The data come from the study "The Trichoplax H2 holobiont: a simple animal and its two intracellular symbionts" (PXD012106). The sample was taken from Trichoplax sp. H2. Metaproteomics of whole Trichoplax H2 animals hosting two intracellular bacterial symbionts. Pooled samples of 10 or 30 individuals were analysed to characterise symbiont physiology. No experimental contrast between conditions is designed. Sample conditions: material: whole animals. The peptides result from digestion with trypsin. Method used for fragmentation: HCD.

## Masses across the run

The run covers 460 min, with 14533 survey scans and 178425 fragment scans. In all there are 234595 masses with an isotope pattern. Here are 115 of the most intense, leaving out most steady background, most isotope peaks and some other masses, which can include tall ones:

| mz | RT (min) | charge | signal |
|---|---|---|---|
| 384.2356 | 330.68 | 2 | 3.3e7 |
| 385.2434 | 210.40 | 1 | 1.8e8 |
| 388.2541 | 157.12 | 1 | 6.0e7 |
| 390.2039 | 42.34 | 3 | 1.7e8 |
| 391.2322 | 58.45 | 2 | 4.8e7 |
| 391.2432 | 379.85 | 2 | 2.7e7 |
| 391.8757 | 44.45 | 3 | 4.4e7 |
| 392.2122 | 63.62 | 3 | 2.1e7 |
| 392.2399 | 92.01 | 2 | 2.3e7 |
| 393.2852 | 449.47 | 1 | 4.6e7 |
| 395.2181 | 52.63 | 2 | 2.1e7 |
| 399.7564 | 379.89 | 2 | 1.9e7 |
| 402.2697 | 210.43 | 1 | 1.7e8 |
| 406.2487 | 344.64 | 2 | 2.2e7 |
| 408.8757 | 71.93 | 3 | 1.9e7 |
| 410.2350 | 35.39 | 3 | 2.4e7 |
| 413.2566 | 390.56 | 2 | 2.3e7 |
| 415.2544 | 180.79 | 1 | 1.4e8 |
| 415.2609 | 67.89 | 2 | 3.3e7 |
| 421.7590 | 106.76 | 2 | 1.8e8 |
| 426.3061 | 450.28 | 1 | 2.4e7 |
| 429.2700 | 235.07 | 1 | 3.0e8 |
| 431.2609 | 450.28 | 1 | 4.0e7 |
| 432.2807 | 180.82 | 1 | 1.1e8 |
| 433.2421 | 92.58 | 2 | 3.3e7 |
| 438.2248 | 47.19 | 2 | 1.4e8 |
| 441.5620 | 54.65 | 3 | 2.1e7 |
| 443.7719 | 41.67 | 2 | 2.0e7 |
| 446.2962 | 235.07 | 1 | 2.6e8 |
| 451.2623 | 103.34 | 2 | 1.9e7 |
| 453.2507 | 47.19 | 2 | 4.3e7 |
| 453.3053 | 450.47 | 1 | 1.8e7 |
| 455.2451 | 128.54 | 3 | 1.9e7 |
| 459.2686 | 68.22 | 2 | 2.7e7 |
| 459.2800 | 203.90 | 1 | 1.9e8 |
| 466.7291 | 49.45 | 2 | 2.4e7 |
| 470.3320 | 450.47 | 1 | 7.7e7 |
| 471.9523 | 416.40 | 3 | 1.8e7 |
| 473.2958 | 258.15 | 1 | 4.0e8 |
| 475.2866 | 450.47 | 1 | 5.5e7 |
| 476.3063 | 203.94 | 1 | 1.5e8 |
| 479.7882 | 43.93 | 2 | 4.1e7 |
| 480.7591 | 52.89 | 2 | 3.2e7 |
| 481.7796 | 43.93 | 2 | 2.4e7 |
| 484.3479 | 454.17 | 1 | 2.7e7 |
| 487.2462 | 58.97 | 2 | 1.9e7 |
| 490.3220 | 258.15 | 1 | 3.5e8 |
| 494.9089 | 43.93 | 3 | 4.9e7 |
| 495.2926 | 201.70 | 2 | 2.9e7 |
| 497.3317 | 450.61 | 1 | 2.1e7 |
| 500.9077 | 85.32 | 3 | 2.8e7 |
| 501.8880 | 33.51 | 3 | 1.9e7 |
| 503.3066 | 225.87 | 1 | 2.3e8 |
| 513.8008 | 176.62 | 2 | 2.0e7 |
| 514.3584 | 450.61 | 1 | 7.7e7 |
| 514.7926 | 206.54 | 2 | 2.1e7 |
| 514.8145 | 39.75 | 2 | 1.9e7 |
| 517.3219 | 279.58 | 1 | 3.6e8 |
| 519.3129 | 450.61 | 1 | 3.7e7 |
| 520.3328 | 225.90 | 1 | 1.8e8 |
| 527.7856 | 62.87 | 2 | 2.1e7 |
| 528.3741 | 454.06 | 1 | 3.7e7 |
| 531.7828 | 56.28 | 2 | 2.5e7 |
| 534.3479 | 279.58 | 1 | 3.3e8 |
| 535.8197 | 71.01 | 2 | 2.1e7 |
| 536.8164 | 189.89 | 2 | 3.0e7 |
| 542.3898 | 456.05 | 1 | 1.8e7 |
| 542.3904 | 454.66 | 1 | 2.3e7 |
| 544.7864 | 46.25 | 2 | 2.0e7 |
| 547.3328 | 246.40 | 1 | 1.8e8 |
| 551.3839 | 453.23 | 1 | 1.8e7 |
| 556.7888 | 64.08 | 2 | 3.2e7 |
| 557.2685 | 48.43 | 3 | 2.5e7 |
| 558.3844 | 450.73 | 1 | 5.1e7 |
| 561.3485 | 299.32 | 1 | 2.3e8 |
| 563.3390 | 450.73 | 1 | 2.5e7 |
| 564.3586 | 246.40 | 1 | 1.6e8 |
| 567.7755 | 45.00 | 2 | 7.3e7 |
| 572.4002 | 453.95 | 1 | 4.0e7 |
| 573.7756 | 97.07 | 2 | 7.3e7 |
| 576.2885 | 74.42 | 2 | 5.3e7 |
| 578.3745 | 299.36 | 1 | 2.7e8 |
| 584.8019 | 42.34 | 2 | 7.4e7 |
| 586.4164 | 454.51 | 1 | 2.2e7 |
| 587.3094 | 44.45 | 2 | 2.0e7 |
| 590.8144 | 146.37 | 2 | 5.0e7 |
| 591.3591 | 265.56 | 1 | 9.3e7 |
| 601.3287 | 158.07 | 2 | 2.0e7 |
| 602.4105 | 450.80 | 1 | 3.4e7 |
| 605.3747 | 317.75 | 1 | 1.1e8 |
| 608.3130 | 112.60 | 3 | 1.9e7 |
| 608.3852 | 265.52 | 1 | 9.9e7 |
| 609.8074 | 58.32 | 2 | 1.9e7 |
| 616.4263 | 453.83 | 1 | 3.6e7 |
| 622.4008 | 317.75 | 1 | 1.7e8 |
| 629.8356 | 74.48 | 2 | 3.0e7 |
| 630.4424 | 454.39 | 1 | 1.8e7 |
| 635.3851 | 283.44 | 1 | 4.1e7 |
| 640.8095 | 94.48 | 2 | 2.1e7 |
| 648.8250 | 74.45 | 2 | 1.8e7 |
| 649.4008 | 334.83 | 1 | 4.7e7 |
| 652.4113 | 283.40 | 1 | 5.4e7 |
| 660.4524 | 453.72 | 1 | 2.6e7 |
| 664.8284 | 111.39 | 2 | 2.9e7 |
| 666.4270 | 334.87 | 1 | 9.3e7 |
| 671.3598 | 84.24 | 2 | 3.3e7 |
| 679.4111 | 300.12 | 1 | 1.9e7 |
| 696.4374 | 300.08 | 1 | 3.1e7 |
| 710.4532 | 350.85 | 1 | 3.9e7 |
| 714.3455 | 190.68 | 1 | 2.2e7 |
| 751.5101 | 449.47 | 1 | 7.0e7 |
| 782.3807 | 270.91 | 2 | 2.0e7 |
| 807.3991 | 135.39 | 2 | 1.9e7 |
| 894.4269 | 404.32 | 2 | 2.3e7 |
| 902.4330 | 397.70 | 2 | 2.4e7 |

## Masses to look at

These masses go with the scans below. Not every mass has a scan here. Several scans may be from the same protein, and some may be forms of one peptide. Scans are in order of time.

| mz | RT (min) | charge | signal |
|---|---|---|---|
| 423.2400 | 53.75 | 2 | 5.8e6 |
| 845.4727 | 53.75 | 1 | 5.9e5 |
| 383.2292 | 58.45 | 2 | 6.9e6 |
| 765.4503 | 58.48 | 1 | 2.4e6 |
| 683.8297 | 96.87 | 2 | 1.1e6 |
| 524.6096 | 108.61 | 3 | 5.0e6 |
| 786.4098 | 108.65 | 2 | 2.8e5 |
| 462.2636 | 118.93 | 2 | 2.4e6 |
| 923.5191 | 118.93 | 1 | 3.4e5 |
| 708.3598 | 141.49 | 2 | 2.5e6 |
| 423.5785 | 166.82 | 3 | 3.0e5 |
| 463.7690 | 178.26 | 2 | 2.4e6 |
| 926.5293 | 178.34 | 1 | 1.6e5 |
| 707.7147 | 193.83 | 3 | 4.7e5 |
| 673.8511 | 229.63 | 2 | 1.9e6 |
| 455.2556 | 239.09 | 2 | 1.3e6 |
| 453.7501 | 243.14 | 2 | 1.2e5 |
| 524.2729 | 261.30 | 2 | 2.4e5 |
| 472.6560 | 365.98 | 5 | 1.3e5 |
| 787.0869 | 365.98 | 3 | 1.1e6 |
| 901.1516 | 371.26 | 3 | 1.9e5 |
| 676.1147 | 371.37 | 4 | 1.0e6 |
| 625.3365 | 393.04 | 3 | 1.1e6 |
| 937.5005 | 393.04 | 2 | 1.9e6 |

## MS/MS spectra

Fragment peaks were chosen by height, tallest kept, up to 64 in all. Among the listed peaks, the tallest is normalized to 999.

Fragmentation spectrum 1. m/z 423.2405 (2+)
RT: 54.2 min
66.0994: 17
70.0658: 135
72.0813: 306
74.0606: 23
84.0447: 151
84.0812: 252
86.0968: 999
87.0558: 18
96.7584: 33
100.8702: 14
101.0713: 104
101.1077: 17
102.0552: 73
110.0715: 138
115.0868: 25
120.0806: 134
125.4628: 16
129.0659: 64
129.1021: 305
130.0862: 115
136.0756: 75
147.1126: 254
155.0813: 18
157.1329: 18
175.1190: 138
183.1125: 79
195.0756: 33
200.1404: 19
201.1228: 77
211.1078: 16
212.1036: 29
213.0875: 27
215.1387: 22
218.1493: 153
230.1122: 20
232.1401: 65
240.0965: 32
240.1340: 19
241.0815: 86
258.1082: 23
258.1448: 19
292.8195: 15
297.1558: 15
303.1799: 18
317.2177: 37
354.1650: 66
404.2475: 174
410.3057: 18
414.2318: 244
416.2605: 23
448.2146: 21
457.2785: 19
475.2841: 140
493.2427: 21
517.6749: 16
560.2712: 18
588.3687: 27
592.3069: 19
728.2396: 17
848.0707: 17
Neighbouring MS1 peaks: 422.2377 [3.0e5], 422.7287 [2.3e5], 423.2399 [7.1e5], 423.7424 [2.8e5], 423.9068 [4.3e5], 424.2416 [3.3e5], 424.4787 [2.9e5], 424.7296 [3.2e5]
Interpreted peaks:
| m/z | ion |
|---|---|
| 147.1126 | y1+ +K |
| 218.1493 | y2+ +A |
| 317.2177 | y3+ +V |
| 404.2475 | y4+ +S |
| 475.2841 | y5+ +A |
| 588.3687 | y6+ +L |
| 258.1082 | b2+ +QE |
| 129.1021 | y1-H2O+ |
| 130.0862 | y1-NH3+ |
| 200.1404 | y2-H2O+ |
| 201.1228 | y2-NH3+ |
| 457.2785 | y5-H2O+ |
| 240.0965 | b2-H2O+ |
| 241.0815 | b2-NH3+ |
| 354.1650 | b3-NH3+ |
| 101.0713 | a1+ |
| 230.1122 | a2+ |
| 414.2318 | prec-H2O++ |
| 240.1340 | internal ASV-H2O |
| 258.1448 | internal ASV |
| 72.0813 | Imm-V |
| 84.0447 | Imm-E-H2O |
| 84.0812 | Imm-K-NH3 |
| 86.0968 | Imm-L/I |
| 101.1077 | Imm-K |
| 102.0552 | Imm-E |
ID: QELASVAK
How sure: high

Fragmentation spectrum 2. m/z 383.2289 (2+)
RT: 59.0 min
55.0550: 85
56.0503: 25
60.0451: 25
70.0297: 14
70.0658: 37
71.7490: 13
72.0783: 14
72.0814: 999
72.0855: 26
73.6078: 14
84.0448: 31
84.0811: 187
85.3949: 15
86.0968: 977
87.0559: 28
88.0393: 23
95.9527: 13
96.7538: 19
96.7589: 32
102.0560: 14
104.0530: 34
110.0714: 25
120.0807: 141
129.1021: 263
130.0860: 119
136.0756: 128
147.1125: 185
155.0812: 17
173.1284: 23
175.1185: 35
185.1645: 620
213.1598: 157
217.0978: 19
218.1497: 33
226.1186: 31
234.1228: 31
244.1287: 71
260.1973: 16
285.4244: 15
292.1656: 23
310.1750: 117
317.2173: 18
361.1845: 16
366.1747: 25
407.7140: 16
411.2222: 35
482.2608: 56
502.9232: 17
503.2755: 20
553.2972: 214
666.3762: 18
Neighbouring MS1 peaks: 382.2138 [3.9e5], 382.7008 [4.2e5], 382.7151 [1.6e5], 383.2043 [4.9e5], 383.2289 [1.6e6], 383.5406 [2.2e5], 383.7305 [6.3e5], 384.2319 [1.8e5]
Interpreted peaks:
| m/z | ion |
|---|---|
| 147.1125 | y1+ +K |
| 310.1750 | y2+ +Y |
| 411.2222 | y3+ +T |
| 482.2608 | y4+ +A |
| 553.2972 | y5+ +A |
| 666.3762 | y6+ +L |
| 213.1598 | b2+ +VL |
| 129.1021 | y1-H2O+ |
| 130.0860 | y1-NH3+ |
| 292.1656 | y2-H2O+ |
| 185.1645 | a2+ |
| 226.1186 | internal AAT-H2O |
| 244.1287 | internal AAT |
| 72.0814 | Imm-V |
| 84.0811 | Imm-K-NH3 |
| 86.0968 | Imm-L/I |
| 136.0756 | Imm-Y |
ID: VLAATYK
How sure: high

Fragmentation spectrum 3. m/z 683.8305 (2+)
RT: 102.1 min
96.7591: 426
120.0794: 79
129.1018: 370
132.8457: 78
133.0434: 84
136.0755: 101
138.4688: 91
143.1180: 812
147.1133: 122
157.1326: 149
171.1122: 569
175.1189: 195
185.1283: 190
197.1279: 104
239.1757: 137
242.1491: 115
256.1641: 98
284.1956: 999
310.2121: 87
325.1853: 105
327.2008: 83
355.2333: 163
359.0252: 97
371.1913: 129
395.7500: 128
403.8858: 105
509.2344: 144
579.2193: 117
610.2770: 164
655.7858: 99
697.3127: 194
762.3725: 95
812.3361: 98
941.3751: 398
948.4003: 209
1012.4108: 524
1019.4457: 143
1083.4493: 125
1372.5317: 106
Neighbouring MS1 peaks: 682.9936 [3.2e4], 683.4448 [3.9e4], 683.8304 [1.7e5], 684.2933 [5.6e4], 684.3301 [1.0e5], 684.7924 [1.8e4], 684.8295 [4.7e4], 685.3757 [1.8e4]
Interpreted peaks:
| m/z | ion |
|---|---|
| 147.1133 | y1+ +K |
| 509.2344 | y5+ |
| 610.2770 | y6+ +T |
| 697.3127 | y7+ +S |
| 941.3751 | y9+ +DE |
| 1012.4108 | y10+ +A |
| 1083.4493 | y11+ +A |
| 171.1122 | b2+ +GI |
| 284.1956 | b3+ +L |
| 355.2333 | b4+ +A |
| 129.1018 | y1-H2O+ |
| 143.1180 | a2+ |
| 157.1326 | internal LA-CO |
| 185.1283 | internal LA |
| 256.1641 | internal LAA |
| 371.1913 | internal LAAD |
ID: GILAADESTGTM[Oxidation]GK
How sure: high

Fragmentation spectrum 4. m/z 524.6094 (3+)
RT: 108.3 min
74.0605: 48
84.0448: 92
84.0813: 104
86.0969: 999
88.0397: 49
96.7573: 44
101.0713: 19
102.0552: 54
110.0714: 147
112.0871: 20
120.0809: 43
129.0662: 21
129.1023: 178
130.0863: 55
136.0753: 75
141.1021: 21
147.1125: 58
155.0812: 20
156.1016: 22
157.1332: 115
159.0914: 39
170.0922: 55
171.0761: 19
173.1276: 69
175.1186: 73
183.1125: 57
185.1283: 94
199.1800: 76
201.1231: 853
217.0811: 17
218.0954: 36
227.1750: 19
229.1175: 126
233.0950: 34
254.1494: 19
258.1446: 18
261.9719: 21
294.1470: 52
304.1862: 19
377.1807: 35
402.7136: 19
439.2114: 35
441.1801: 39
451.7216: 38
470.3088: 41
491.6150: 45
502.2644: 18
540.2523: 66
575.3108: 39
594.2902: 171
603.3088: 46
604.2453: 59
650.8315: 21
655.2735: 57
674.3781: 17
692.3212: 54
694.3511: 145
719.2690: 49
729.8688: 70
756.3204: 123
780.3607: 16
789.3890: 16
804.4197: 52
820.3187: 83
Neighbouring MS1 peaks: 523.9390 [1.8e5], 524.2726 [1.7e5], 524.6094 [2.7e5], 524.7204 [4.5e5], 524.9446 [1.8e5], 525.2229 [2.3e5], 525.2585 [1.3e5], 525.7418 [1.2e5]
Interpreted peaks:
| m/z | ion |
|---|---|
| 175.1186 | y1+ +R |
| 451.7216 | y7++ |
| 594.2902 | y10++ +GVE |
| 650.8315 | y11++ +I |
| 694.3511 | y12++ +S |
| 729.8688 | y13++ +A |
| 185.1283 | b2+ +LA |
| 254.1494 | b3-H2O+ |
| 157.1332 | a2+ |
| 258.1446 | internal SIG |
| 84.0448 | Imm-E-H2O |
| 86.0969 | Imm-L/I |
| 88.0397 | Imm-D |
| 102.0552 | Imm-E |
| 112.0871 | Imm-R-NH3 |
ID: LASIGVENVEDNRR
How sure: fairly high
Probably co-isolated: DLTDYM[Oxidation]M[Oxidation]K, 2+, precursor 524.72. Ions: y1+ 147.1125, b2+ 229.1175, y2+ 294.1470, y3+ 441.1801, y4+ 604.2453, y5+ 719.2690, y6+ 820.3187

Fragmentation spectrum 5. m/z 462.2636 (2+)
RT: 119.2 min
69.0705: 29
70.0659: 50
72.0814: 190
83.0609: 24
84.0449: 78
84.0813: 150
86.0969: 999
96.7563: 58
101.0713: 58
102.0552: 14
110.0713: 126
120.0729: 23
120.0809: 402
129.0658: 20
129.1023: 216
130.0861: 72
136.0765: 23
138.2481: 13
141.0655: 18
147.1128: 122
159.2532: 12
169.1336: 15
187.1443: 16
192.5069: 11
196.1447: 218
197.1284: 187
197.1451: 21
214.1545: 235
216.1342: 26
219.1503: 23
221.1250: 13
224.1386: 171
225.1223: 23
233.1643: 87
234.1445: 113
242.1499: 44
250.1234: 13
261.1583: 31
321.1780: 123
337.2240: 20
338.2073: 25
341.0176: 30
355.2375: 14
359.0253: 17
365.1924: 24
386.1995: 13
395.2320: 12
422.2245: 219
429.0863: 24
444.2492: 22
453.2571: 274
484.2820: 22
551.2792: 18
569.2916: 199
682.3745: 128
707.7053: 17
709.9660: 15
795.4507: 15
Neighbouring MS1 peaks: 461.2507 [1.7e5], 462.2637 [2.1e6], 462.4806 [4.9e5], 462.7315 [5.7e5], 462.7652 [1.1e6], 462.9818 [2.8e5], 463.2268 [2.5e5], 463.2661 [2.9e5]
Interpreted peaks:
| m/z | ion |
|---|---|
| 147.1128 | y1+ +K |
| 234.1445 | y2+ +S |
| 321.1780 | y3+ +S |
| 422.2245 | y4+ +T |
| 569.2916 | y5+ +F |
| 682.3745 | y6+ +L |
| 795.4507 | y7+ +L |
| 242.1499 | b2+ +QL |
| 355.2375 | b3+ +L |
| 129.1023 | y1-H2O+ |
| 130.0861 | y1-NH3+ |
| 216.1342 | y2-H2O+ |
| 551.2792 | y5-H2O+ |
| 224.1386 | b2-H2O+ |
| 225.1223 | b2-NH3+ |
| 337.2240 | b3-H2O+ |
| 338.2073 | b3-NH3+ |
| 101.0713 | a1+ |
| 214.1545 | a2+ |
| 453.2571 | prec-H2O++ |
| 233.1643 | internal LF-CO |
| 261.1583 | internal LF |
| 84.0449 | Imm-Q-NH3 |
| 84.0813 | Imm-K-NH3 |
| 86.0969 | Imm-L/I |
| 120.0809 | Imm-F |
ID: QLLFTSSK
How sure: high

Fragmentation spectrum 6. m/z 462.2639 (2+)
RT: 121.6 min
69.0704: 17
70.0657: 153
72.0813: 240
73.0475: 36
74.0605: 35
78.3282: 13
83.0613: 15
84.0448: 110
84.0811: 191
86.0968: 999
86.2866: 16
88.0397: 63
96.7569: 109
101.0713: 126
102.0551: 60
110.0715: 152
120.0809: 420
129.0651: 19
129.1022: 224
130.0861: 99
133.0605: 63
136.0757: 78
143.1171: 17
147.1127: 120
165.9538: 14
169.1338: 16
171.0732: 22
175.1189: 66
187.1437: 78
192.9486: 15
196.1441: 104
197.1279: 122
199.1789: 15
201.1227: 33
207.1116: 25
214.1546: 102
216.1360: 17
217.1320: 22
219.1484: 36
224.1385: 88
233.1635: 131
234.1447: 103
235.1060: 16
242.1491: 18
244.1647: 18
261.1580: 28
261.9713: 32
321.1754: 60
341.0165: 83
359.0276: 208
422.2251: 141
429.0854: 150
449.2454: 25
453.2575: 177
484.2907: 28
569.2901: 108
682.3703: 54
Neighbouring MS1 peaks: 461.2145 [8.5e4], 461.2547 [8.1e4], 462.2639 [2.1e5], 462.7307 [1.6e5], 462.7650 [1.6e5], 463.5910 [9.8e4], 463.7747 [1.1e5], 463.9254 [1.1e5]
The same precursor as scan 5, but 2 min later. Shared peaks include that scan's b2+, y1+, y2+, y3+, y4+, y5+ and y6+.
Interpreted peaks:
| m/z | ion |
|---|---|
| 147.1127 | y1+ +K |
| 234.1447 | y2+ +S |
| 321.1754 | y3+ +S |
| 422.2251 | y4+ +T |
| 569.2901 | y5+ +F |
| 682.3703 | y6+ +L |
| 242.1491 | b2+ +QL |
| 129.1022 | y1-H2O+ |
| 130.0861 | y1-NH3+ |
| 216.1360 | y2-H2O+ |
| 224.1385 | b2-H2O+ |
| 484.2907 | b4-H2O+ |
| 101.0713 | a1+ |
| 214.1546 | a2+ |
| 453.2575 | prec-H2O++ |
| 233.1635 | internal LF-CO |
| 261.1580 | internal LF |
| 74.0605 | Imm-T |
| 84.0448 | Imm-Q-NH3 |
| 84.0811 | Imm-K-NH3 |
| 86.0968 | Imm-L/I |
| 120.0809 | Imm-F |
ID: QLLFTSSK
How sure: high

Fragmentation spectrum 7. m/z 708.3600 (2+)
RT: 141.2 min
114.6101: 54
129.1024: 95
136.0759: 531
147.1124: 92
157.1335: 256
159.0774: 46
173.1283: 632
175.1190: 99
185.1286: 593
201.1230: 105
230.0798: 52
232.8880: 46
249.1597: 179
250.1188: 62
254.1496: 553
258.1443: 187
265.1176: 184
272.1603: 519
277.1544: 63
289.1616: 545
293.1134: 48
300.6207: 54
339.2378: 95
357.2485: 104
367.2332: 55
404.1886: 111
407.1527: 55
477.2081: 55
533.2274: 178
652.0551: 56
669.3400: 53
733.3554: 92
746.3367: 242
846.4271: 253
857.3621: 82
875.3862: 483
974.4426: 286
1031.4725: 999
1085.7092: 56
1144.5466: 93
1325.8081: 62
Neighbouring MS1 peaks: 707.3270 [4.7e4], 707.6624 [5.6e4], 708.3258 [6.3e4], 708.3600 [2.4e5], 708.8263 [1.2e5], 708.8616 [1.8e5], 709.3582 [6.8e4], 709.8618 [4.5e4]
Interpreted peaks:
| m/z | ion |
|---|---|
| 175.1190 | y1+ +R |
| 289.1616 | y2+ +N |
| 404.1886 | y3+ +D |
| 533.2274 | y4+ +E |
| 746.3367 | y6+ +NV |
| 875.3862 | y7+ +E |
| 974.4426 | y8+ +V |
| 1031.4725 | y9+ +G |
| 1144.5466 | y10+ +I |
| 185.1286 | b2+ +LA |
| 272.1603 | b3+ +S |
| 254.1496 | b3-H2O+ |
| 367.2332 | b4-H2O+ |
| 157.1335 | a2+ |
| 159.0774 | internal AS |
| 173.1283 | internal SI-CO |
| 201.1230 | internal SI |
| 258.1443 | internal SIG |
ID: LASIGVENVEDNR
How sure: high

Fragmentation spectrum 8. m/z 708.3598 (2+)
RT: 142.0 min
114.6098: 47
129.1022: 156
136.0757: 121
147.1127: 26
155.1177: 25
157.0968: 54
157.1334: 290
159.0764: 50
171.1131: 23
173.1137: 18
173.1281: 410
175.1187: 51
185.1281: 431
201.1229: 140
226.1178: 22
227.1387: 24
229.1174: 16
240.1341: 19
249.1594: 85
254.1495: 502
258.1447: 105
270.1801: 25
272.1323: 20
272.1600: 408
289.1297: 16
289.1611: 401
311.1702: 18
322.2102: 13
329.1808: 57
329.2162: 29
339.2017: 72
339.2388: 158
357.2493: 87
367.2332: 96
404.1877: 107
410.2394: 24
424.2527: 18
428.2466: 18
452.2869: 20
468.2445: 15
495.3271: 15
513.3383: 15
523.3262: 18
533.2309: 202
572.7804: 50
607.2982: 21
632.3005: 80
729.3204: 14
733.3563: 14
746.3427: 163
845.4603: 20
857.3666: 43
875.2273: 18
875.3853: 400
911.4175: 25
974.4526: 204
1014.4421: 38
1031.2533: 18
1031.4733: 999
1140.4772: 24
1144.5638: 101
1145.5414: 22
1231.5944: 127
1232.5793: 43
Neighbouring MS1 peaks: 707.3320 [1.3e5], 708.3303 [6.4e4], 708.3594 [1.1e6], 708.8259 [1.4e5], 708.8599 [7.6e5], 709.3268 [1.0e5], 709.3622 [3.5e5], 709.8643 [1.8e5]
Same precursor as scan 7. The peaks in common include that scan's y2+, y3+, y4+, y6+, y7+, y8+, y9+ and y10+.
Interpreted peaks:
| m/z | ion |
|---|---|
| 175.1187 | y1+ +R |
| 289.1611 | y2+ +N |
| 404.1877 | y3+ +D |
| 533.2309 | y4+ +E |
| 632.3005 | y5+ +V |
| 746.3427 | y6+ +N |
| 875.3853 | y7+ +E |
| 974.4526 | y8+ +V |
| 1031.4733 | y9+ +G |
| 1144.5638 | y10+ +I |
| 572.7804 | y10++ |
| 1231.5944 | y11+ +S |
| 185.1281 | b2+ +LA |
| 272.1600 | b3+ +S |
| 272.1323 | y2-NH3+ |
| 729.3204 | y6-NH3+ |
| 857.3666 | y7-H2O+ |
| 1014.4421 | y9-NH3+ |
| 607.2982 | y11-H2O++ |
| 254.1495 | b3-H2O+ |
| 367.2332 | b4-H2O+ |
| 424.2527 | b5-H2O+ |
| 523.3262 | b6-H2O+ |
| 157.1334 | a2+ |
| 129.1022 | internal GV-CO |
| 157.0968 | internal GV |
| 159.0764 | internal AS |
| 171.1131 | internal IG |
| 173.1281 | internal SI-CO |
| 201.1229 | internal SI |
| 229.1174 | internal VE |
| 240.1341 | internal SIG-H2O |
| 258.1447 | internal SIG |
| 270.1801 | internal IGV |
| 329.1808 | internal ASIG |
ID: LASIGVENVEDNR
How sure: high

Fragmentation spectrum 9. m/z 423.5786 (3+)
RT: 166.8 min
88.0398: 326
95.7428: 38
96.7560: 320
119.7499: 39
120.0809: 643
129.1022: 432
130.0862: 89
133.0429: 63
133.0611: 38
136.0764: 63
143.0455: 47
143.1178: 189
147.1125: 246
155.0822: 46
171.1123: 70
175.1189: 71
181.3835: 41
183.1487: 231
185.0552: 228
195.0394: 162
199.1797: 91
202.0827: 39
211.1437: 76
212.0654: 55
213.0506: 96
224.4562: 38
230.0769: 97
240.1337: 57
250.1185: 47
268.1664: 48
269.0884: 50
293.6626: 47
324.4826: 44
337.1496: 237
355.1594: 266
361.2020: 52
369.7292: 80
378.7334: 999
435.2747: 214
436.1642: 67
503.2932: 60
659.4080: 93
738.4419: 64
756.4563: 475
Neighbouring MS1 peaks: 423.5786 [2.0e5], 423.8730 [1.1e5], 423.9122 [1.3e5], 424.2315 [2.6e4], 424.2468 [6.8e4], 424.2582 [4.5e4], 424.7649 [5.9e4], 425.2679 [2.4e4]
Interpreted peaks:
| m/z | ion |
|---|---|
| 147.1125 | y1+ +K |
| 659.4080 | y6+ |
| 756.4563 | y7+ +P |
| 378.7334 | y7++ |
| 435.2747 | y8++ +I |
| 230.0769 | b2+ +DN |
| 129.1022 | y1-H2O+ |
| 130.0862 | y1-NH3+ |
| 738.4419 | y7-H2O+ |
| 369.7292 | y7-H2O++ |
| 212.0654 | b2-H2O+ |
| 213.0506 | b2-NH3+ |
| 269.0884 | b3-H2O+ |
| 88.0398 | a1+ |
| 202.0827 | a2+ |
| 143.1178 | internal GI-CO |
| 155.0822 | internal PG |
| 171.1123 | internal GI |
| 183.1487 | internal IP-CO |
| 211.1437 | internal IP |
| 268.1664 | internal IPG |
ID: DNGIIPGIKVDK
How sure: high

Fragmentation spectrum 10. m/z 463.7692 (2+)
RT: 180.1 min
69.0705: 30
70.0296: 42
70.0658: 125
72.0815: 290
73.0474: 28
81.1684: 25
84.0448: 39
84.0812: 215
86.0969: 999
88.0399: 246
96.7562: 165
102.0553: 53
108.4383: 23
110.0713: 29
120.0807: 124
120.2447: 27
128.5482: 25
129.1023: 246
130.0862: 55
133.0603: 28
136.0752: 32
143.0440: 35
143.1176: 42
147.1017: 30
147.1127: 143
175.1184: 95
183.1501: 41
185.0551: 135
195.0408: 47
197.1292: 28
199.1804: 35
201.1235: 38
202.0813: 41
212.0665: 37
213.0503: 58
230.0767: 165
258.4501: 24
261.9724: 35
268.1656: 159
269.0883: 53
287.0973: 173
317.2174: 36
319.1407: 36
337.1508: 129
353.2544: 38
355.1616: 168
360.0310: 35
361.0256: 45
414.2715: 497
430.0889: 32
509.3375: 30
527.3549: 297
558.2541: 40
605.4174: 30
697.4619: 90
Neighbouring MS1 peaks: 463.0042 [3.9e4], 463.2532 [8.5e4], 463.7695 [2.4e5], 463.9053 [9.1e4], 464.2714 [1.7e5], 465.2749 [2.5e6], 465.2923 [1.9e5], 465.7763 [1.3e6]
Relative to scan 9, the neutral mass is about 342.19 Da lighter. The peaks in common include scan 9's b2+ and y1+. Moved by the same mass: that scan's y6+ to 317.2174 (y3+ here), y7+ to 414.2715 (y4+ here).
Interpreted peaks:
| m/z | ion |
|---|---|
| 147.1127 | y1+ +K |
| 317.2174 | y3+ +GI |
| 414.2715 | y4+ +P |
| 527.3549 | y5+ +I |
| 697.4619 | y7+ +GI |
| 230.0767 | b2+ +DN |
| 287.0973 | b3+ +G |
| 129.1023 | y1-H2O+ |
| 130.0862 | y1-NH3+ |
| 212.0665 | b2-H2O+ |
| 213.0503 | b2-NH3+ |
| 269.0883 | b3-H2O+ |
| 88.0399 | a1+ |
| 202.0813 | a2+ |
| 268.1656 | internal IPG |
| 70.0658 | Imm-P |
| 84.0812 | Imm-K-NH3 |
| 86.0969 | Imm-L/I |
ID: DNGIIPGIK
How sure: high

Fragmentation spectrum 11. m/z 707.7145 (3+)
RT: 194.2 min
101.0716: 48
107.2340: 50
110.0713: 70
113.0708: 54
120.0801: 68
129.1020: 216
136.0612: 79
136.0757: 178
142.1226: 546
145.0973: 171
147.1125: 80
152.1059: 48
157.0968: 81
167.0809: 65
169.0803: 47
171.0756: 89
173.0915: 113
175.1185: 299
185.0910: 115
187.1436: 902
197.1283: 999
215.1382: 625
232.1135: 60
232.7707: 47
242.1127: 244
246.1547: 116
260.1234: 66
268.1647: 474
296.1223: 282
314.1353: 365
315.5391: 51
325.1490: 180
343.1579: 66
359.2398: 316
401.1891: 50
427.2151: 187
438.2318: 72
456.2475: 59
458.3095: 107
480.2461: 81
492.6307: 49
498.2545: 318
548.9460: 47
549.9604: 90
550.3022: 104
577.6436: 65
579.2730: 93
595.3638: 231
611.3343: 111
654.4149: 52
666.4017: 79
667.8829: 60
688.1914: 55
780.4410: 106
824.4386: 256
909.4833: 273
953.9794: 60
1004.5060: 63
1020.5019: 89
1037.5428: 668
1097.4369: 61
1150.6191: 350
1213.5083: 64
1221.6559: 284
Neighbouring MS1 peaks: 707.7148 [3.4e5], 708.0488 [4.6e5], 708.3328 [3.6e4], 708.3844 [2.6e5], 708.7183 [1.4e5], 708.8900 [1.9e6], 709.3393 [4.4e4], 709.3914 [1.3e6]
Interpreted peaks:
| m/z | ion |
|---|---|
| 175.1185 | y1+ +R |
| 246.1547 | y2+ +A |
| 359.2398 | y3+ +L |
| 458.3095 | y4+ +V |
| 595.3638 | y5+ +H |
| 666.4017 | y6+ +A |
| 780.4410 | y7+ +N |
| 909.4833 | y8+ +E |
| 1037.5428 | y9+ +Q |
| 1150.6191 | y10+ +I |
| 1221.6559 | y11+ +A |
| 611.3343 | y11++ |
| 667.8829 | y12++ +L |
| 824.4386 | y15++ +PSE |
| 215.1382 | b2+ +IT |
| 197.1283 | b2-H2O+ |
| 268.1647 | b3-H2O+ |
| 456.2475 | b5-H2O+ |
| 187.1436 | a2+ |
| 145.0973 | internal TA-CO |
| 157.0968 | internal PS-CO |
| 167.0809 | internal PS-H2O |
| 173.0915 | internal TA |
| 185.0910 | internal PS |
| 242.1127 | internal TAS-H2O |
| 260.1234 | internal TAS |
| 296.1223 | internal PSE-H2O |
| 314.1353 | internal PSE |
| 427.2151 | internal PSEL |
| 498.2545 | internal PSELA |
| 101.0716 | Imm-Q |
| 110.0713 | Imm-H |
ID: ITASTPSELAIQENAHVLAR
How sure: high

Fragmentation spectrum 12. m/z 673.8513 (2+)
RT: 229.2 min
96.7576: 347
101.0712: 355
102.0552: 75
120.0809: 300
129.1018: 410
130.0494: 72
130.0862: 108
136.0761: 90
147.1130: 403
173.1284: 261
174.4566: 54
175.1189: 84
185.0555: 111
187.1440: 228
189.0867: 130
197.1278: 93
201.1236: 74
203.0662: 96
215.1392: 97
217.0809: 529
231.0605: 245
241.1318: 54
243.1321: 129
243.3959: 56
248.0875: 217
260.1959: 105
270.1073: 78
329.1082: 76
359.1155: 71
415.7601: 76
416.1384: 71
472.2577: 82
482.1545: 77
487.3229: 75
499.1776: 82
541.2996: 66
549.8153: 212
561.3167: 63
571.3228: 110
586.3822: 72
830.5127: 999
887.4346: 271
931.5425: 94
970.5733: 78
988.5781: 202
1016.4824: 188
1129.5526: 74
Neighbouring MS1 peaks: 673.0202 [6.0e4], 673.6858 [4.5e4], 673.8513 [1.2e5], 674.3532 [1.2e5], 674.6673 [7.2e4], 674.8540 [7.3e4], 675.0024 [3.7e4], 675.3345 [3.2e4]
Interpreted peaks:
| m/z | ion |
|---|---|
| 147.1130 | y1+ +K |
| 260.1959 | y2+ +L |
| 487.3229 | y4+ +QV |
| 586.3822 | y5+ +V |
| 830.5127 | y7+ +PF |
| 415.7601 | y7++ |
| 988.5781 | y9+ +GT |
| 231.0605 | b2+ +DD |
| 359.1155 | b3+ +Q |
| 416.1384 | b4+ +G |
| 129.1018 | y1-H2O+ |
| 130.0862 | y1-NH3+ |
| 970.5733 | y9-H2O+ |
| 549.8153 | y10-H2O++ |
| 499.1776 | b5-H2O+ |
| 203.0662 | a2+ |
| 472.2577 | internal PFVQ |
| 571.3228 | internal PFVQV |
| 101.0712 | Imm-Q |
| 120.0809 | Imm-F |
ID: DDQGTPFVQVLK
How sure: high

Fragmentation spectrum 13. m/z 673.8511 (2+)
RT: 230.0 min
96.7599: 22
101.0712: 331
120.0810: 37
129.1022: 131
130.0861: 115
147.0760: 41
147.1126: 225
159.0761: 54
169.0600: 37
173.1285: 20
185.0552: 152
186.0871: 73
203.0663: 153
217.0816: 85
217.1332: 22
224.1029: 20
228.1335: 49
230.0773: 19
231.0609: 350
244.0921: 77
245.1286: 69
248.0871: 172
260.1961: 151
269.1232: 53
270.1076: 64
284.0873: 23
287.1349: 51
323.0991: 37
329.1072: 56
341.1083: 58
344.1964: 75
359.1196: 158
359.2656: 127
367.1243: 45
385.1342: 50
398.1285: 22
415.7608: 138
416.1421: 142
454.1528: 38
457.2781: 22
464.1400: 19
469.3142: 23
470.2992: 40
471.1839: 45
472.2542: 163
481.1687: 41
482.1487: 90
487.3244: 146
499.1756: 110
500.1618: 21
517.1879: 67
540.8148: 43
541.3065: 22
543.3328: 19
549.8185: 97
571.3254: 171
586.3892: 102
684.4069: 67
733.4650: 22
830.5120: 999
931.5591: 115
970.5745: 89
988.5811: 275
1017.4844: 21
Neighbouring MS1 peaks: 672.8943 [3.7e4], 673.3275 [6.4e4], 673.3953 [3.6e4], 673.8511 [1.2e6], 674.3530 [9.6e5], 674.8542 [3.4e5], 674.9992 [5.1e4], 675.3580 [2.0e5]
Same precursor as scan 12. Shared peaks include that scan's b4+, y1+, y2+, y4+, y5+, y7+, y7++ and y9+.
Interpreted peaks:
| m/z | ion |
|---|---|
| 147.1126 | y1+ +K |
| 260.1961 | y2+ +L |
| 359.2656 | y3+ +V |
| 487.3244 | y4+ +Q |
| 586.3892 | y5+ +V |
| 733.4650 | y6+ +F |
| 830.5120 | y7+ +P |
| 415.7608 | y7++ |
| 931.5591 | y8+ +T |
| 988.5811 | y9+ +G |
| 231.0609 | b2+ +DD |
| 359.1196 | b3+ +Q |
| 416.1421 | b4+ +G |
| 517.1879 | b5+ +T |
| 129.1022 | y1-H2O+ |
| 130.0861 | y1-NH3+ |
| 469.3142 | y4-H2O+ |
| 470.2992 | y4-NH3+ |
| 457.2781 | y8-H2O++ |
| 970.5745 | y9-H2O+ |
| 549.8185 | y10-H2O++ |
| 341.1083 | b3-H2O+ |
| 398.1285 | b4-H2O+ |
| 499.1756 | b5-H2O+ |
| 500.1618 | b5-NH3+ |
| 203.0663 | a2+ |
| 159.0761 | internal GT |
| 186.0871 | internal QG |
| 217.1332 | internal PF-CO |
| 228.1335 | internal VQ |
| 244.0921 | internal DQ |
| 245.1286 | internal PF |
| 269.1232 | internal QGT-H2O |
| 287.1349 | internal QGT |
| 344.1964 | internal PFV |
| 472.2542 | internal PFVQ |
| 571.3254 | internal PFVQV |
| 684.4069 | internal PFVQVL |
| 101.0712 | Imm-Q |
| 120.0810 | Imm-F |
ID: DDQGTPFVQVLK
How sure: high

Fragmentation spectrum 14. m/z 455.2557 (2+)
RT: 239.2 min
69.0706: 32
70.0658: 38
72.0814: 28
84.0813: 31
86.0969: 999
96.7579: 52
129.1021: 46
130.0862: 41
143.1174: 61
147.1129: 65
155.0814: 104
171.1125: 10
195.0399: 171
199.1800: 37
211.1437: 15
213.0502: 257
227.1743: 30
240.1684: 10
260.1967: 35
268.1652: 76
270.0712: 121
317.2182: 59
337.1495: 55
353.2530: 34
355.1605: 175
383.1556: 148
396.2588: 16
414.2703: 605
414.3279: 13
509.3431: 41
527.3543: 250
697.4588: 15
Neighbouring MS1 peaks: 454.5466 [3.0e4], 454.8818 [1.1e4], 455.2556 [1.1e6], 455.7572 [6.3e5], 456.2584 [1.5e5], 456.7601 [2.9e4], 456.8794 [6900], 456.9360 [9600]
Against scan 10, the neutral mass is about 17.03 Da lighter. Recurring here: that scan's y1+, y3+, y4+, y5+ and y7+. Moved by the same mass: that scan's b2+ to 213.0502, b3+ to 270.0712.
Interpreted peaks:
| m/z | ion |
|---|---|
| 147.1129 | y1+ +K |
| 260.1967 | y2+ +I |
| 317.2182 | y3+ +G |
| 414.2703 | y4+ +P |
| 527.3543 | y5+ +I |
| 697.4588 | y7+ +GI |
| 213.0502 | b2+ +DN[Ammonia-loss] |
| 270.0712 | b3+ +G |
| 383.1556 | b4+ +I |
| 129.1021 | y1-H2O+ |
| 130.0862 | y1-NH3+ |
| 396.2588 | y4-H2O+ |
| 195.0399 | b2-H2O+ |
| 355.1605 | a4+ |
| 143.1174 | internal GI-CO |
| 155.0814 | internal PG |
| 171.1125 | internal GI |
| 199.1800 | internal II-CO |
| 211.1437 | internal IP |
| 227.1743 | internal II |
| 268.1652 | internal IPG |
| 70.0658 | Imm-P |
| 84.0813 | Imm-K-NH3 |
| 86.0969 | Imm-L/I |
ID: DN[Ammonia-loss]GIIPGIK
How sure: medium

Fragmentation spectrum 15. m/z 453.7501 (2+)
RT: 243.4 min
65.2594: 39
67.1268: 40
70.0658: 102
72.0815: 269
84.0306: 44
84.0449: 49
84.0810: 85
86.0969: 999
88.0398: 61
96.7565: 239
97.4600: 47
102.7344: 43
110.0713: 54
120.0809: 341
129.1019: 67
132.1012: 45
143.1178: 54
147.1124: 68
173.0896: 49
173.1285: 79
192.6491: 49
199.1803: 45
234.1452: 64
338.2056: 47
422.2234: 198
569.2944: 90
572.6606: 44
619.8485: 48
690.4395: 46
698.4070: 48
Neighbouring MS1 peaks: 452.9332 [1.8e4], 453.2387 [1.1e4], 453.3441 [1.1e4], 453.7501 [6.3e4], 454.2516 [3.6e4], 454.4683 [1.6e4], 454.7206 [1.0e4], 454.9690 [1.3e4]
Relative to scan 5, the neutral mass is about 17.03 Da lighter. Shared peaks include that scan's y1+, y2+, y4+ and y5+. Shifted by that mass: scan 5's b3+ to 338.2056.
Interpreted peaks:
| m/z | ion |
|---|---|
| 147.1124 | y1+ +K |
| 234.1452 | y2+ +S |
| 422.2234 | y4+ +TS |
| 569.2944 | y5+ +F |
| 338.2056 | b3+ +[Gln->pyro-Glu]-QLL |
| 129.1019 | y1-H2O+ |
| 84.0449 | a1+ |
| 84.0810 | Imm-K-NH3 |
| 86.0969 | Imm-L/I |
| 120.0809 | Imm-F |
ID: [Gln->pyro-Glu]-QLLFTSSK
How sure: high

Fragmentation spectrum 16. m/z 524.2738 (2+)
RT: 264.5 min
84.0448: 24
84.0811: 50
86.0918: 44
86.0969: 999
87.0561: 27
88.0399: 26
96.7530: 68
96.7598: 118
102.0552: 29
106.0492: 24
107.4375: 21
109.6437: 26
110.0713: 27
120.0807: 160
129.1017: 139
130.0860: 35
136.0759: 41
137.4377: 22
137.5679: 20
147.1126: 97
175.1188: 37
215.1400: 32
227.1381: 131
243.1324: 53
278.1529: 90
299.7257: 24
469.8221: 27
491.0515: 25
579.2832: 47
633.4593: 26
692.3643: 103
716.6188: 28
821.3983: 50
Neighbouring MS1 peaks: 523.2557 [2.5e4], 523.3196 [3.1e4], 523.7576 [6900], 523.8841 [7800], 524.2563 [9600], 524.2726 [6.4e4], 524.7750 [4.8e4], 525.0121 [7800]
Interpreted peaks:
| m/z | ion |
|---|---|
| 147.1126 | y1+ +K |
| 278.1529 | y2+ +M |
| 579.2832 | y5+ +TAE |
| 692.3643 | y6+ +L |
| 821.3983 | y7+ +E |
| 227.1381 | b2+ +[Acetyl]-AL |
| 129.1017 | y1-H2O+ |
| 130.0860 | y1-NH3+ |
| 215.1400 | internal LT |
| 243.1324 | internal LE |
| 84.0448 | Imm-E-H2O |
| 84.0811 | Imm-K-NH3 |
| 86.0969 | Imm-L/I |
| 102.0552 | Imm-E |
ID: [Acetyl]-ALELTAEMK
How sure: high

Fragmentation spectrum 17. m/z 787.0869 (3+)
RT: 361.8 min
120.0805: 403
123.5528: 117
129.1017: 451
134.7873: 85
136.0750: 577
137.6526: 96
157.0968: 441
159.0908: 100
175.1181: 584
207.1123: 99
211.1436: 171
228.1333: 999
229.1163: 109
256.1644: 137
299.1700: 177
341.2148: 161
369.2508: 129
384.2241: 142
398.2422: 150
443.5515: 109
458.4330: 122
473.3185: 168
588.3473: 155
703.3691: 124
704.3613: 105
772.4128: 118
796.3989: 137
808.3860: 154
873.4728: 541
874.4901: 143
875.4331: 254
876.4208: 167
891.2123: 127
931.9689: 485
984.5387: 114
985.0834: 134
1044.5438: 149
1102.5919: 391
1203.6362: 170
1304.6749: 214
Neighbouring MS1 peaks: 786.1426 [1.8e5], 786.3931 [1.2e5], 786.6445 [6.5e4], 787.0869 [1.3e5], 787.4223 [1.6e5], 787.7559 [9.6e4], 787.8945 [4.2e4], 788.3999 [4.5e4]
Interpreted peaks:
| m/z | ion |
|---|---|
| 175.1181 | y1+ +R |
| 473.3185 | y4+ +LGK |
| 588.3473 | y5+ +D |
| 703.3691 | y6+ +D |
| 873.4728 | y8+ +GL |
| 1102.5919 | y10+ +TQ |
| 1203.6362 | y11+ +T |
| 1304.6749 | y12+ +T |
| 796.3989 | y15++ +SAE |
| 875.4331 | y17++ +GT |
| 931.9689 | y18++ +L |
| 157.0968 | b2+ +GV |
| 256.1644 | b3+ +V |
| 384.2241 | b4+ +Q |
| 129.1017 | a2+ |
| 228.1333 | internal VQ |
| 229.1163 | internal LD |
| 299.1700 | internal QGL |
| 341.2148 | internal VQL |
ID: GVVQLLGTSAETTTQGLDDLGKR
How sure: high

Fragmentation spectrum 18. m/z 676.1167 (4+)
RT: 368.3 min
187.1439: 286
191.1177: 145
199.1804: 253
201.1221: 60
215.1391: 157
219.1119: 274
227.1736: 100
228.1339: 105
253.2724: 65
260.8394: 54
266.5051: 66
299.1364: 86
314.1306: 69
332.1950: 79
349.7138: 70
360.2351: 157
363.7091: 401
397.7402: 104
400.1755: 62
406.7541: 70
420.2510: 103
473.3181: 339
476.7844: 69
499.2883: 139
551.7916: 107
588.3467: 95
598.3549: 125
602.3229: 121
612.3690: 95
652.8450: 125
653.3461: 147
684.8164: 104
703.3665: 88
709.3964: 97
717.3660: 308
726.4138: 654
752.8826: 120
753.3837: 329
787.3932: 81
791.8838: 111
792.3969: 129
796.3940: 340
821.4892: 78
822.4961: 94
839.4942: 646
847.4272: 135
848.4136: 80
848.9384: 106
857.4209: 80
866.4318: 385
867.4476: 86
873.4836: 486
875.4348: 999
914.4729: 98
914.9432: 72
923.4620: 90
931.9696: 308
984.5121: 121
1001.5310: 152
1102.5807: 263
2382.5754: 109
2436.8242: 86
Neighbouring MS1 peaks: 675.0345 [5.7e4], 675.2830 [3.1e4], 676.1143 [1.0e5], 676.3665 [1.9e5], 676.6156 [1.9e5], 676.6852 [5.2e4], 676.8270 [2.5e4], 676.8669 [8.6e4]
Compared with scan 17, the neutral mass is about 342.20 Da heavier. The peaks in common include that scan's y4+, y5+, y6+, y8+, y10+, y15++, y17++ and y18++. Shifted by that mass: scan 17's b2+ to 499.2883 (b5+ here), b3+ to 598.3549 (b6+ here), b4+ to 726.4138 (b7+ here).
Interpreted peaks:
| m/z | ion |
|---|---|
| 360.2351 | y3+ +GKR |
| 473.3181 | y4+ +L |
| 588.3467 | y5+ +D |
| 703.3665 | y6+ +D |
| 873.4836 | y8+ +GL |
| 1001.5310 | y9+ +Q |
| 1102.5807 | y10+ +T |
| 551.7916 | y10++ |
| 602.3229 | y11++ +T |
| 652.8450 | y12++ +T |
| 717.3660 | y13++ +E |
| 752.8826 | y14++ +A |
| 796.3940 | y15++ +S |
| 875.4348 | y17++ +GT |
| 931.9696 | y18++ +L |
| 499.2883 | b5+ |
| 598.3549 | b6+ +V |
| 726.4138 | b7+ +Q |
| 363.7091 | b7++ |
| 839.4942 | b8+ +L |
| 420.2510 | b8++ |
| 984.5121 | y9-NH3+ |
| 787.3932 | y15-H2O++ |
| 866.4318 | y17-H2O++ |
| 923.4620 | y18-NH3++ |
| 709.3964 | b7-NH3+ |
| 821.4892 | b8-H2O+ |
| 199.1804 | internal LL-CO |
| 227.1736 | internal LL |
| 228.1339 | internal VQ |
| 653.3461 | y12++ isotope |
ID: VDKGVVQLLGTSAETTTQGLDDLGKR
How sure: high

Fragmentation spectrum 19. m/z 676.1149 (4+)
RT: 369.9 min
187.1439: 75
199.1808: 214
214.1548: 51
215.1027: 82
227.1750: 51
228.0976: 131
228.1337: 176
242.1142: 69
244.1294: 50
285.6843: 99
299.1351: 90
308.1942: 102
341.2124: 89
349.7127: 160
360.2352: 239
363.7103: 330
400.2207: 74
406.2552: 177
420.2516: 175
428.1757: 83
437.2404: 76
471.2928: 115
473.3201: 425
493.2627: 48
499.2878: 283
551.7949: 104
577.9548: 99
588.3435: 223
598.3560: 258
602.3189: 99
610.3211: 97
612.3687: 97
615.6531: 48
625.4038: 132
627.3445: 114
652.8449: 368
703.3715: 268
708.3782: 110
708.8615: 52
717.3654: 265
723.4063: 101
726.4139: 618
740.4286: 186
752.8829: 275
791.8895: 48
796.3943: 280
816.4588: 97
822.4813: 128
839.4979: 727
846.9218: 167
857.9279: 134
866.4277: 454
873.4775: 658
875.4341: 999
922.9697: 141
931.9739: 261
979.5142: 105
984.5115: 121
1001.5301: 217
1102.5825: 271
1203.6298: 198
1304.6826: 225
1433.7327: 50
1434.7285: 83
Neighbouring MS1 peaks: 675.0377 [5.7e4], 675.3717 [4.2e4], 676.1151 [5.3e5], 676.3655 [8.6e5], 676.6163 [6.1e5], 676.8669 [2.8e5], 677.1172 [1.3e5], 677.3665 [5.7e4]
Same precursor as scan 18, but 2 min later. Recurring here: that scan's y10++, y11++, y12++, y13++, y14++, y15++, y17++ and y18++.
Interpreted peaks:
| m/z | ion |
|---|---|
| 360.2352 | y3+ +GKR |
| 473.3201 | y4+ +L |
| 588.3435 | y5+ +D |
| 703.3715 | y6+ +D |
| 816.4588 | y7+ +L |
| 873.4775 | y8+ +G |
| 437.2404 | y8++ |
| 1001.5301 | y9+ +Q |
| 1102.5825 | y10+ +T |
| 551.7949 | y10++ |
| 1203.6298 | y11+ +T |
| 602.3189 | y11++ |
| 1304.6826 | y12+ +T |
| 652.8449 | y12++ |
| 1433.7327 | y13+ +E |
| 717.3654 | y13++ |
| 752.8829 | y14++ +A |
| 796.3943 | y15++ +S |
| 846.9218 | y16++ +T |
| 875.4341 | y17++ +G |
| 931.9739 | y18++ +L |
| 215.1027 | b2+ +VD |
| 400.2207 | b4+ +KG |
| 499.2878 | b5+ +V |
| 598.3560 | b6+ +V |
| 726.4139 | b7+ +Q |
| 363.7103 | b7++ |
| 839.4979 | b8+ +L |
| 420.2516 | b8++ |
| 984.5115 | y9-NH3+ |
| 866.4277 | y17-H2O++ |
| 922.9697 | y18-H2O++ |
| 979.5142 | y19-H2O++ |
| 471.2928 | a5+ |
| 199.1808 | internal LL-CO |
| 227.1750 | internal LL |
| 228.1337 | internal VQ |
| 244.1294 | internal DK |
| 1434.7285 | y13+ isotope |
ID: VDKGVVQLLGTSAETTTQGLDDLGKR
How sure: high

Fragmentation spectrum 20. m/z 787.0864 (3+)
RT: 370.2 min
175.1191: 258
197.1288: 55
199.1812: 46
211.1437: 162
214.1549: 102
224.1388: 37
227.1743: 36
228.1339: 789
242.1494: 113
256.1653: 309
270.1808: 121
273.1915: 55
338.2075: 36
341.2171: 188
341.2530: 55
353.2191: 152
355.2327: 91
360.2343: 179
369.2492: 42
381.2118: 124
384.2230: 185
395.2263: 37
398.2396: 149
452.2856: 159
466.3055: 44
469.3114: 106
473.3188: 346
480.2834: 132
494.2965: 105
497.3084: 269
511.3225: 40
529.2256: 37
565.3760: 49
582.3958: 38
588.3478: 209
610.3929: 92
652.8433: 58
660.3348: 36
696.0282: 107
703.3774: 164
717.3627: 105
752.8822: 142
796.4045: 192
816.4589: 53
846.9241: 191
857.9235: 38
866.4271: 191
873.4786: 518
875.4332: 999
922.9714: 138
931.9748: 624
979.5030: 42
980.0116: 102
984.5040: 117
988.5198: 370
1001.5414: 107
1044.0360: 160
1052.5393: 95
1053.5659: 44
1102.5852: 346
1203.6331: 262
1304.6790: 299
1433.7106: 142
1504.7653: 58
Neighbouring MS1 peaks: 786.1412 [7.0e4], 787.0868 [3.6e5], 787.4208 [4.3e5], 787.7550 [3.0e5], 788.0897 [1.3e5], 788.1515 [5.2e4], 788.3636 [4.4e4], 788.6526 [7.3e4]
The same precursor as scan 17, but 8 min later. Recurring here: scan 17's y6+, y8+, y10+, y11+, y12+, y15++, y17++ and y18++.
Interpreted peaks:
| m/z | ion |
|---|---|
| 175.1191 | y1+ +R |
| 360.2343 | y3+ +GK |
| 473.3188 | y4+ +L |
| 588.3478 | y5+ +D |
| 703.3774 | y6+ +D |
| 816.4589 | y7+ +L |
| 873.4786 | y8+ +G |
| 1001.5414 | y9+ +Q |
| 1102.5852 | y10+ +T |
| 1203.6331 | y11+ +T |
| 1304.6790 | y12+ +T |
| 652.8433 | y12++ |
| 1433.7106 | y13+ +E |
| 717.3627 | y13++ |
| 1504.7653 | y14+ +A |
| 752.8822 | y14++ |
| 796.4045 | y15++ +S |
| 846.9241 | y16++ +T |
| 875.4332 | y17++ +G |
| 931.9748 | y18++ +L |
| 988.5198 | y19++ +L |
| 1052.5393 | y20++ +Q |
| 256.1653 | b3+ +GVV |
| 384.2230 | b4+ +Q |
| 497.3084 | b5+ +L |
| 610.3929 | b6+ +L |
| 984.5040 | y9-NH3+ |
| 866.4271 | y17-H2O++ |
| 922.9714 | y18-H2O++ |
| 979.5030 | y19-H2O++ |
| 980.0116 | y19-NH3++ |
| 1044.0360 | y20-NH3++ |
| 480.2834 | b5-NH3+ |
| 469.3114 | a5+ |
| 582.3958 | a6+ |
| 199.1812 | internal LL-CO |
| 214.1549 | internal QL-CO |
| 227.1743 | internal LL |
| 228.1339 | internal VQ |
| 242.1494 | internal QL |
| 341.2171 | internal VQL |
| 355.2327 | internal QLL |
ID: GVVQLLGTSAETTTQGLDDLGKR
How sure: high

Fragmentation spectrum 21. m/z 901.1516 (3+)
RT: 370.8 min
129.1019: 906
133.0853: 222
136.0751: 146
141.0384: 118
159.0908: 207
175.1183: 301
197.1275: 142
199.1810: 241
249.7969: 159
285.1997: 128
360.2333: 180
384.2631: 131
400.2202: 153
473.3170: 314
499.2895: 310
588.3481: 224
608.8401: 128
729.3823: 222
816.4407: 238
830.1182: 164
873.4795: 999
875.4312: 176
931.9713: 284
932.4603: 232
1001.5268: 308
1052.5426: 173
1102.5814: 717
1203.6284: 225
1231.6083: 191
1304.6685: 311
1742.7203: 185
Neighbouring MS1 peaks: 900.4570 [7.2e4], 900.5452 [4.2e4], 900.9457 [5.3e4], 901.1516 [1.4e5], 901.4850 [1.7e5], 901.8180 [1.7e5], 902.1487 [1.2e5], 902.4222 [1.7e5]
The same neutral mass as scan 19, at another charge. Recurring here: that scan's y5+, y8+, y9+, y10+, y11+, y12+, y17++ and y18++.
Interpreted peaks:
| m/z | ion |
|---|---|
| 175.1183 | y1+ +R |
| 360.2333 | y3+ +GK |
| 473.3170 | y4+ +L |
| 588.3481 | y5+ +D |
| 873.4795 | y8+ +GLD |
| 1001.5268 | y9+ +Q |
| 1102.5814 | y10+ +T |
| 1203.6284 | y11+ +T |
| 1304.6685 | y12+ +T |
| 875.4312 | y17++ |
| 931.9713 | y18++ +L |
| 1052.5426 | y20++ +QL |
| 400.2202 | b4+ |
| 499.2895 | b5+ +V |
| 285.1997 | y2-H2O+ |
ID: VDKGVVQLLGTSAETTTQGLDDLGKR
How sure: high

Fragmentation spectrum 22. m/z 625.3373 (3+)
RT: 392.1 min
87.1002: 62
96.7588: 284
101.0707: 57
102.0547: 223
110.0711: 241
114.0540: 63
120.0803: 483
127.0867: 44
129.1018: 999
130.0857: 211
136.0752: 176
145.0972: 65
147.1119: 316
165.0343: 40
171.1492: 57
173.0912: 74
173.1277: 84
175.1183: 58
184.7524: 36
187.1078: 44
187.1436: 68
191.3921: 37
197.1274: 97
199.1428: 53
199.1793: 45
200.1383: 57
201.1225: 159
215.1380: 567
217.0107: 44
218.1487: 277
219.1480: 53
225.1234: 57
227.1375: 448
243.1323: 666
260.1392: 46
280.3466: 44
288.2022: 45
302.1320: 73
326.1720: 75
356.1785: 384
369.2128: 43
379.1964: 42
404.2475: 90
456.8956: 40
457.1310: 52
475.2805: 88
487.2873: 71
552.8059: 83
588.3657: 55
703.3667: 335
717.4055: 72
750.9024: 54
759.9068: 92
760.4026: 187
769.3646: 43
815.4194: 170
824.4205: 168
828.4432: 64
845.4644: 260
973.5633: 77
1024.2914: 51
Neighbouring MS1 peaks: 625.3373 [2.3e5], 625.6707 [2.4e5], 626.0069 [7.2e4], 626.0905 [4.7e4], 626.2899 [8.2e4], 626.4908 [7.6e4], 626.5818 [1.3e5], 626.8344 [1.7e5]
Against scan 1, the neutral mass is about 1028.52 Da heavier. Recurring here: that scan's y1+, y2+, y4+, y5+ and y6+.
Interpreted peaks:
| m/z | ion |
|---|---|
| 147.1119 | y1+ +K |
| 218.1487 | y2+ +A |
| 404.2475 | y4+ +SV |
| 475.2805 | y5+ +A |
| 588.3657 | y6+ +L |
| 717.4055 | y7+ +E |
| 845.4644 | y8+ +Q |
| 973.5633 | y9+ +K |
| 487.2873 | y9++ |
| 552.8059 | y10++ +M |
| 703.3667 | y13++ +TAE |
| 759.9068 | y14++ +L |
| 824.4205 | y15++ +E |
| 114.0540 | b1+ +[Acetyl]-A |
| 227.1375 | b2+ +L |
| 356.1785 | b3+ +E |
| 129.1018 | y1-H2O+ |
| 130.0857 | y1-NH3+ |
| 200.1383 | y2-H2O+ |
| 201.1225 | y2-NH3+ |
| 828.4432 | y8-NH3+ |
| 750.9024 | y14-H2O++ |
| 815.4194 | y15-H2O++ |
| 199.1428 | a2+ |
| 302.1320 | internal TAE |
| 101.0707 | Imm-Q |
| 102.0547 | Imm-E |
ID: [Acetyl]-ALELTAEMKQELASVAK
How sure: high

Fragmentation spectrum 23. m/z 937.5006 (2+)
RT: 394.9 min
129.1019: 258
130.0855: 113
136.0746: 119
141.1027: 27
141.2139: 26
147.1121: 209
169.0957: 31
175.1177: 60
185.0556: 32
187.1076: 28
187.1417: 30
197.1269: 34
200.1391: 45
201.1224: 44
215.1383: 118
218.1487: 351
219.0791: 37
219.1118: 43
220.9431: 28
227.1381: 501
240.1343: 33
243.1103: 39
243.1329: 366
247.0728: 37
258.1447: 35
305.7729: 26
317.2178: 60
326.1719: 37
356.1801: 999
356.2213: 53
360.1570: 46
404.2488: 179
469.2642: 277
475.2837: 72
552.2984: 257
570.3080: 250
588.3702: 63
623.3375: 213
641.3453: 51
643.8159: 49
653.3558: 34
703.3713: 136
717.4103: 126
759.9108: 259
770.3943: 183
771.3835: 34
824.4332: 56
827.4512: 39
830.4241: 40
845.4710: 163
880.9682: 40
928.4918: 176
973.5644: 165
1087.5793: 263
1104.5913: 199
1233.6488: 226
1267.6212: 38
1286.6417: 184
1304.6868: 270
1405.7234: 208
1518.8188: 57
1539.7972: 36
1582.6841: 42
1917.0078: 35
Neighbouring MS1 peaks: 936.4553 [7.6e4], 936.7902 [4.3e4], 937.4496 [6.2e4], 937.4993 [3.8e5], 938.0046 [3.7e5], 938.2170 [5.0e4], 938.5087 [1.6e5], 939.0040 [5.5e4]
Same neutral mass as scan 22, at another charge, but 3 min later. The peaks in common include scan 22's y5+, y6+, y7+, y8+, y9+, y13++, y14++ and y15++.
Interpreted peaks:
| m/z | ion |
|---|---|
| 147.1121 | y1+ +K |
| 218.1487 | y2+ +A |
| 317.2178 | y3+ +V |
| 404.2488 | y4+ +S |
| 475.2837 | y5+ +A |
| 588.3702 | y6+ +L |
| 717.4103 | y7+ +E |
| 845.4710 | y8+ +Q |
| 973.5644 | y9+ +K |
| 1104.5913 | y10+ +M |
| 1233.6488 | y11+ +E |
| 1304.6868 | y12+ +A |
| 1405.7234 | y13+ +T |
| 703.3713 | y13++ |
| 1518.8188 | y14+ +L |
| 759.9108 | y14++ |
| 824.4332 | y15++ +E |
| 880.9682 | y16++ +L |
| 227.1381 | b2+ +[Acetyl]-AL |
| 356.1801 | b3+ +E |
| 469.2642 | b4+ +L |
| 570.3080 | b5+ +T |
| 641.3453 | b6+ +A |
| 770.3943 | b7+ +E |
| 643.8159 | b11++ |
| 129.1019 | y1-H2O+ |
| 130.0855 | y1-NH3+ |
| 200.1391 | y2-H2O+ |
| 201.1224 | y2-NH3+ |
| 827.4512 | y8-H2O+ |
| 1087.5793 | y10-NH3+ |
| 552.2984 | b5-H2O+ |
| 623.3375 | b6-H2O+ |
| 928.4918 | prec-H2O++ |
| 169.0957 | internal SV-H2O |
| 187.1076 | internal SV |
| 187.1417 | internal LT-CO |
| 197.1269 | internal LT-H2O |
| 215.1383 | internal LT |
| 240.1343 | internal ASV-H2O |
| 243.1329 | internal LE |
| 258.1447 | internal ASV |
ID: [Acetyl]-ALELTAEMKQELASVAK
How sure: high

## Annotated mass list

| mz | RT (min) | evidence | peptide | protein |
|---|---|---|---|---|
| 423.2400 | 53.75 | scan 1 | QELASVAK | Fructose-bisphosphate aldolase (B3S803) |
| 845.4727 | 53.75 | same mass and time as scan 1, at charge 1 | QELASVAK | Fructose-bisphosphate aldolase (B3S803) |
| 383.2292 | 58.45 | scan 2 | VLAATYK | Fructose-bisphosphate aldolase (B3S803) |
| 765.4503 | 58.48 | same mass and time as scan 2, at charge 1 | VLAATYK | Fructose-bisphosphate aldolase (B3S803) |
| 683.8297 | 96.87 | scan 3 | GILAADESTGTM[Oxidation]GK | Fructose-bisphosphate aldolase (B3S803) |
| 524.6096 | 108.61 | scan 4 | LASIGVENVEDNRR | Fructose-bisphosphate aldolase (B3S803) |
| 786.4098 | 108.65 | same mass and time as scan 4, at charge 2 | LASIGVENVEDNRR | Fructose-bisphosphate aldolase (B3S803) |
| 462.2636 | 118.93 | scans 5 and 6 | QLLFTSSK | Fructose-bisphosphate aldolase (B3S803) |
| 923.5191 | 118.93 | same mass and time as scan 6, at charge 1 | QLLFTSSK | Fructose-bisphosphate aldolase (B3S803) |
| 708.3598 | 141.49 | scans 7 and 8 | LASIGVENVEDNR | Fructose-bisphosphate aldolase (B3S803) |
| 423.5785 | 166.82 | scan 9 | DNGIIPGIKVDK | Fructose-bisphosphate aldolase (B3S803) |
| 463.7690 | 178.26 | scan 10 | DNGIIPGIK | Fructose-bisphosphate aldolase (B3S803) |
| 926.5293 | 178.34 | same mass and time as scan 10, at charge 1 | DNGIIPGIK | Fructose-bisphosphate aldolase (B3S803) |
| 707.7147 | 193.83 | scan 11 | ITASTPSELAIQENAHVLAR | Fructose-bisphosphate aldolase (B3S803) |
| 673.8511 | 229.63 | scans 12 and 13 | DDQGTPFVQVLK | Fructose-bisphosphate aldolase (B3S803) |
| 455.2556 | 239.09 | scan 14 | DN[Ammonia-loss]GIIPGIK (uncertain) | Fructose-bisphosphate aldolase (B3S803), if the peptide is right |
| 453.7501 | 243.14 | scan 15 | [Gln->pyro-Glu]-QLLFTSSK | Fructose-bisphosphate aldolase (B3S803) |
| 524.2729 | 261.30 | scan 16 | [Acetyl]-ALELTAEMK | Fructose-bisphosphate aldolase (B3S803) |
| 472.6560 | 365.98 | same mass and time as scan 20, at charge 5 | GVVQLLGTSAETTTQGLDDLGKR | Fructose-bisphosphate aldolase (B3S803) |
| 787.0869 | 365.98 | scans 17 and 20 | GVVQLLGTSAETTTQGLDDLGKR | Fructose-bisphosphate aldolase (B3S803) |
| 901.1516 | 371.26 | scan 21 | VDKGVVQLLGTSAETTTQGLDDLGKR | Fructose-bisphosphate aldolase (B3S803) |
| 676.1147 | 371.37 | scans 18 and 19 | VDKGVVQLLGTSAETTTQGLDDLGKR | Fructose-bisphosphate aldolase (B3S803) |
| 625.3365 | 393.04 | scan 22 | [Acetyl]-ALELTAEMKQELASVAK | Fructose-bisphosphate aldolase (B3S803) |
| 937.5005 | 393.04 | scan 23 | [Acetyl]-ALELTAEMKQELASVAK | Fructose-bisphosphate aldolase (B3S803) |

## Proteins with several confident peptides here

- Scans 1, 2, 3, 4, 5, 6, 7, 8, 9, 10, 11, 12, 13, 15, 16, 17, 18, 19, 20, 21, 22 and 23: 14 peptides of Fructose-bisphosphate aldolase (TRIADDRAFT_38271, B3S803, Trichoplax adhaerens). These scans cover residues 2-18, 26-39, 41-54, 58-65, 85-131, 151-170 and 206-212 of its 361 residues. Scan 14 may belong here too.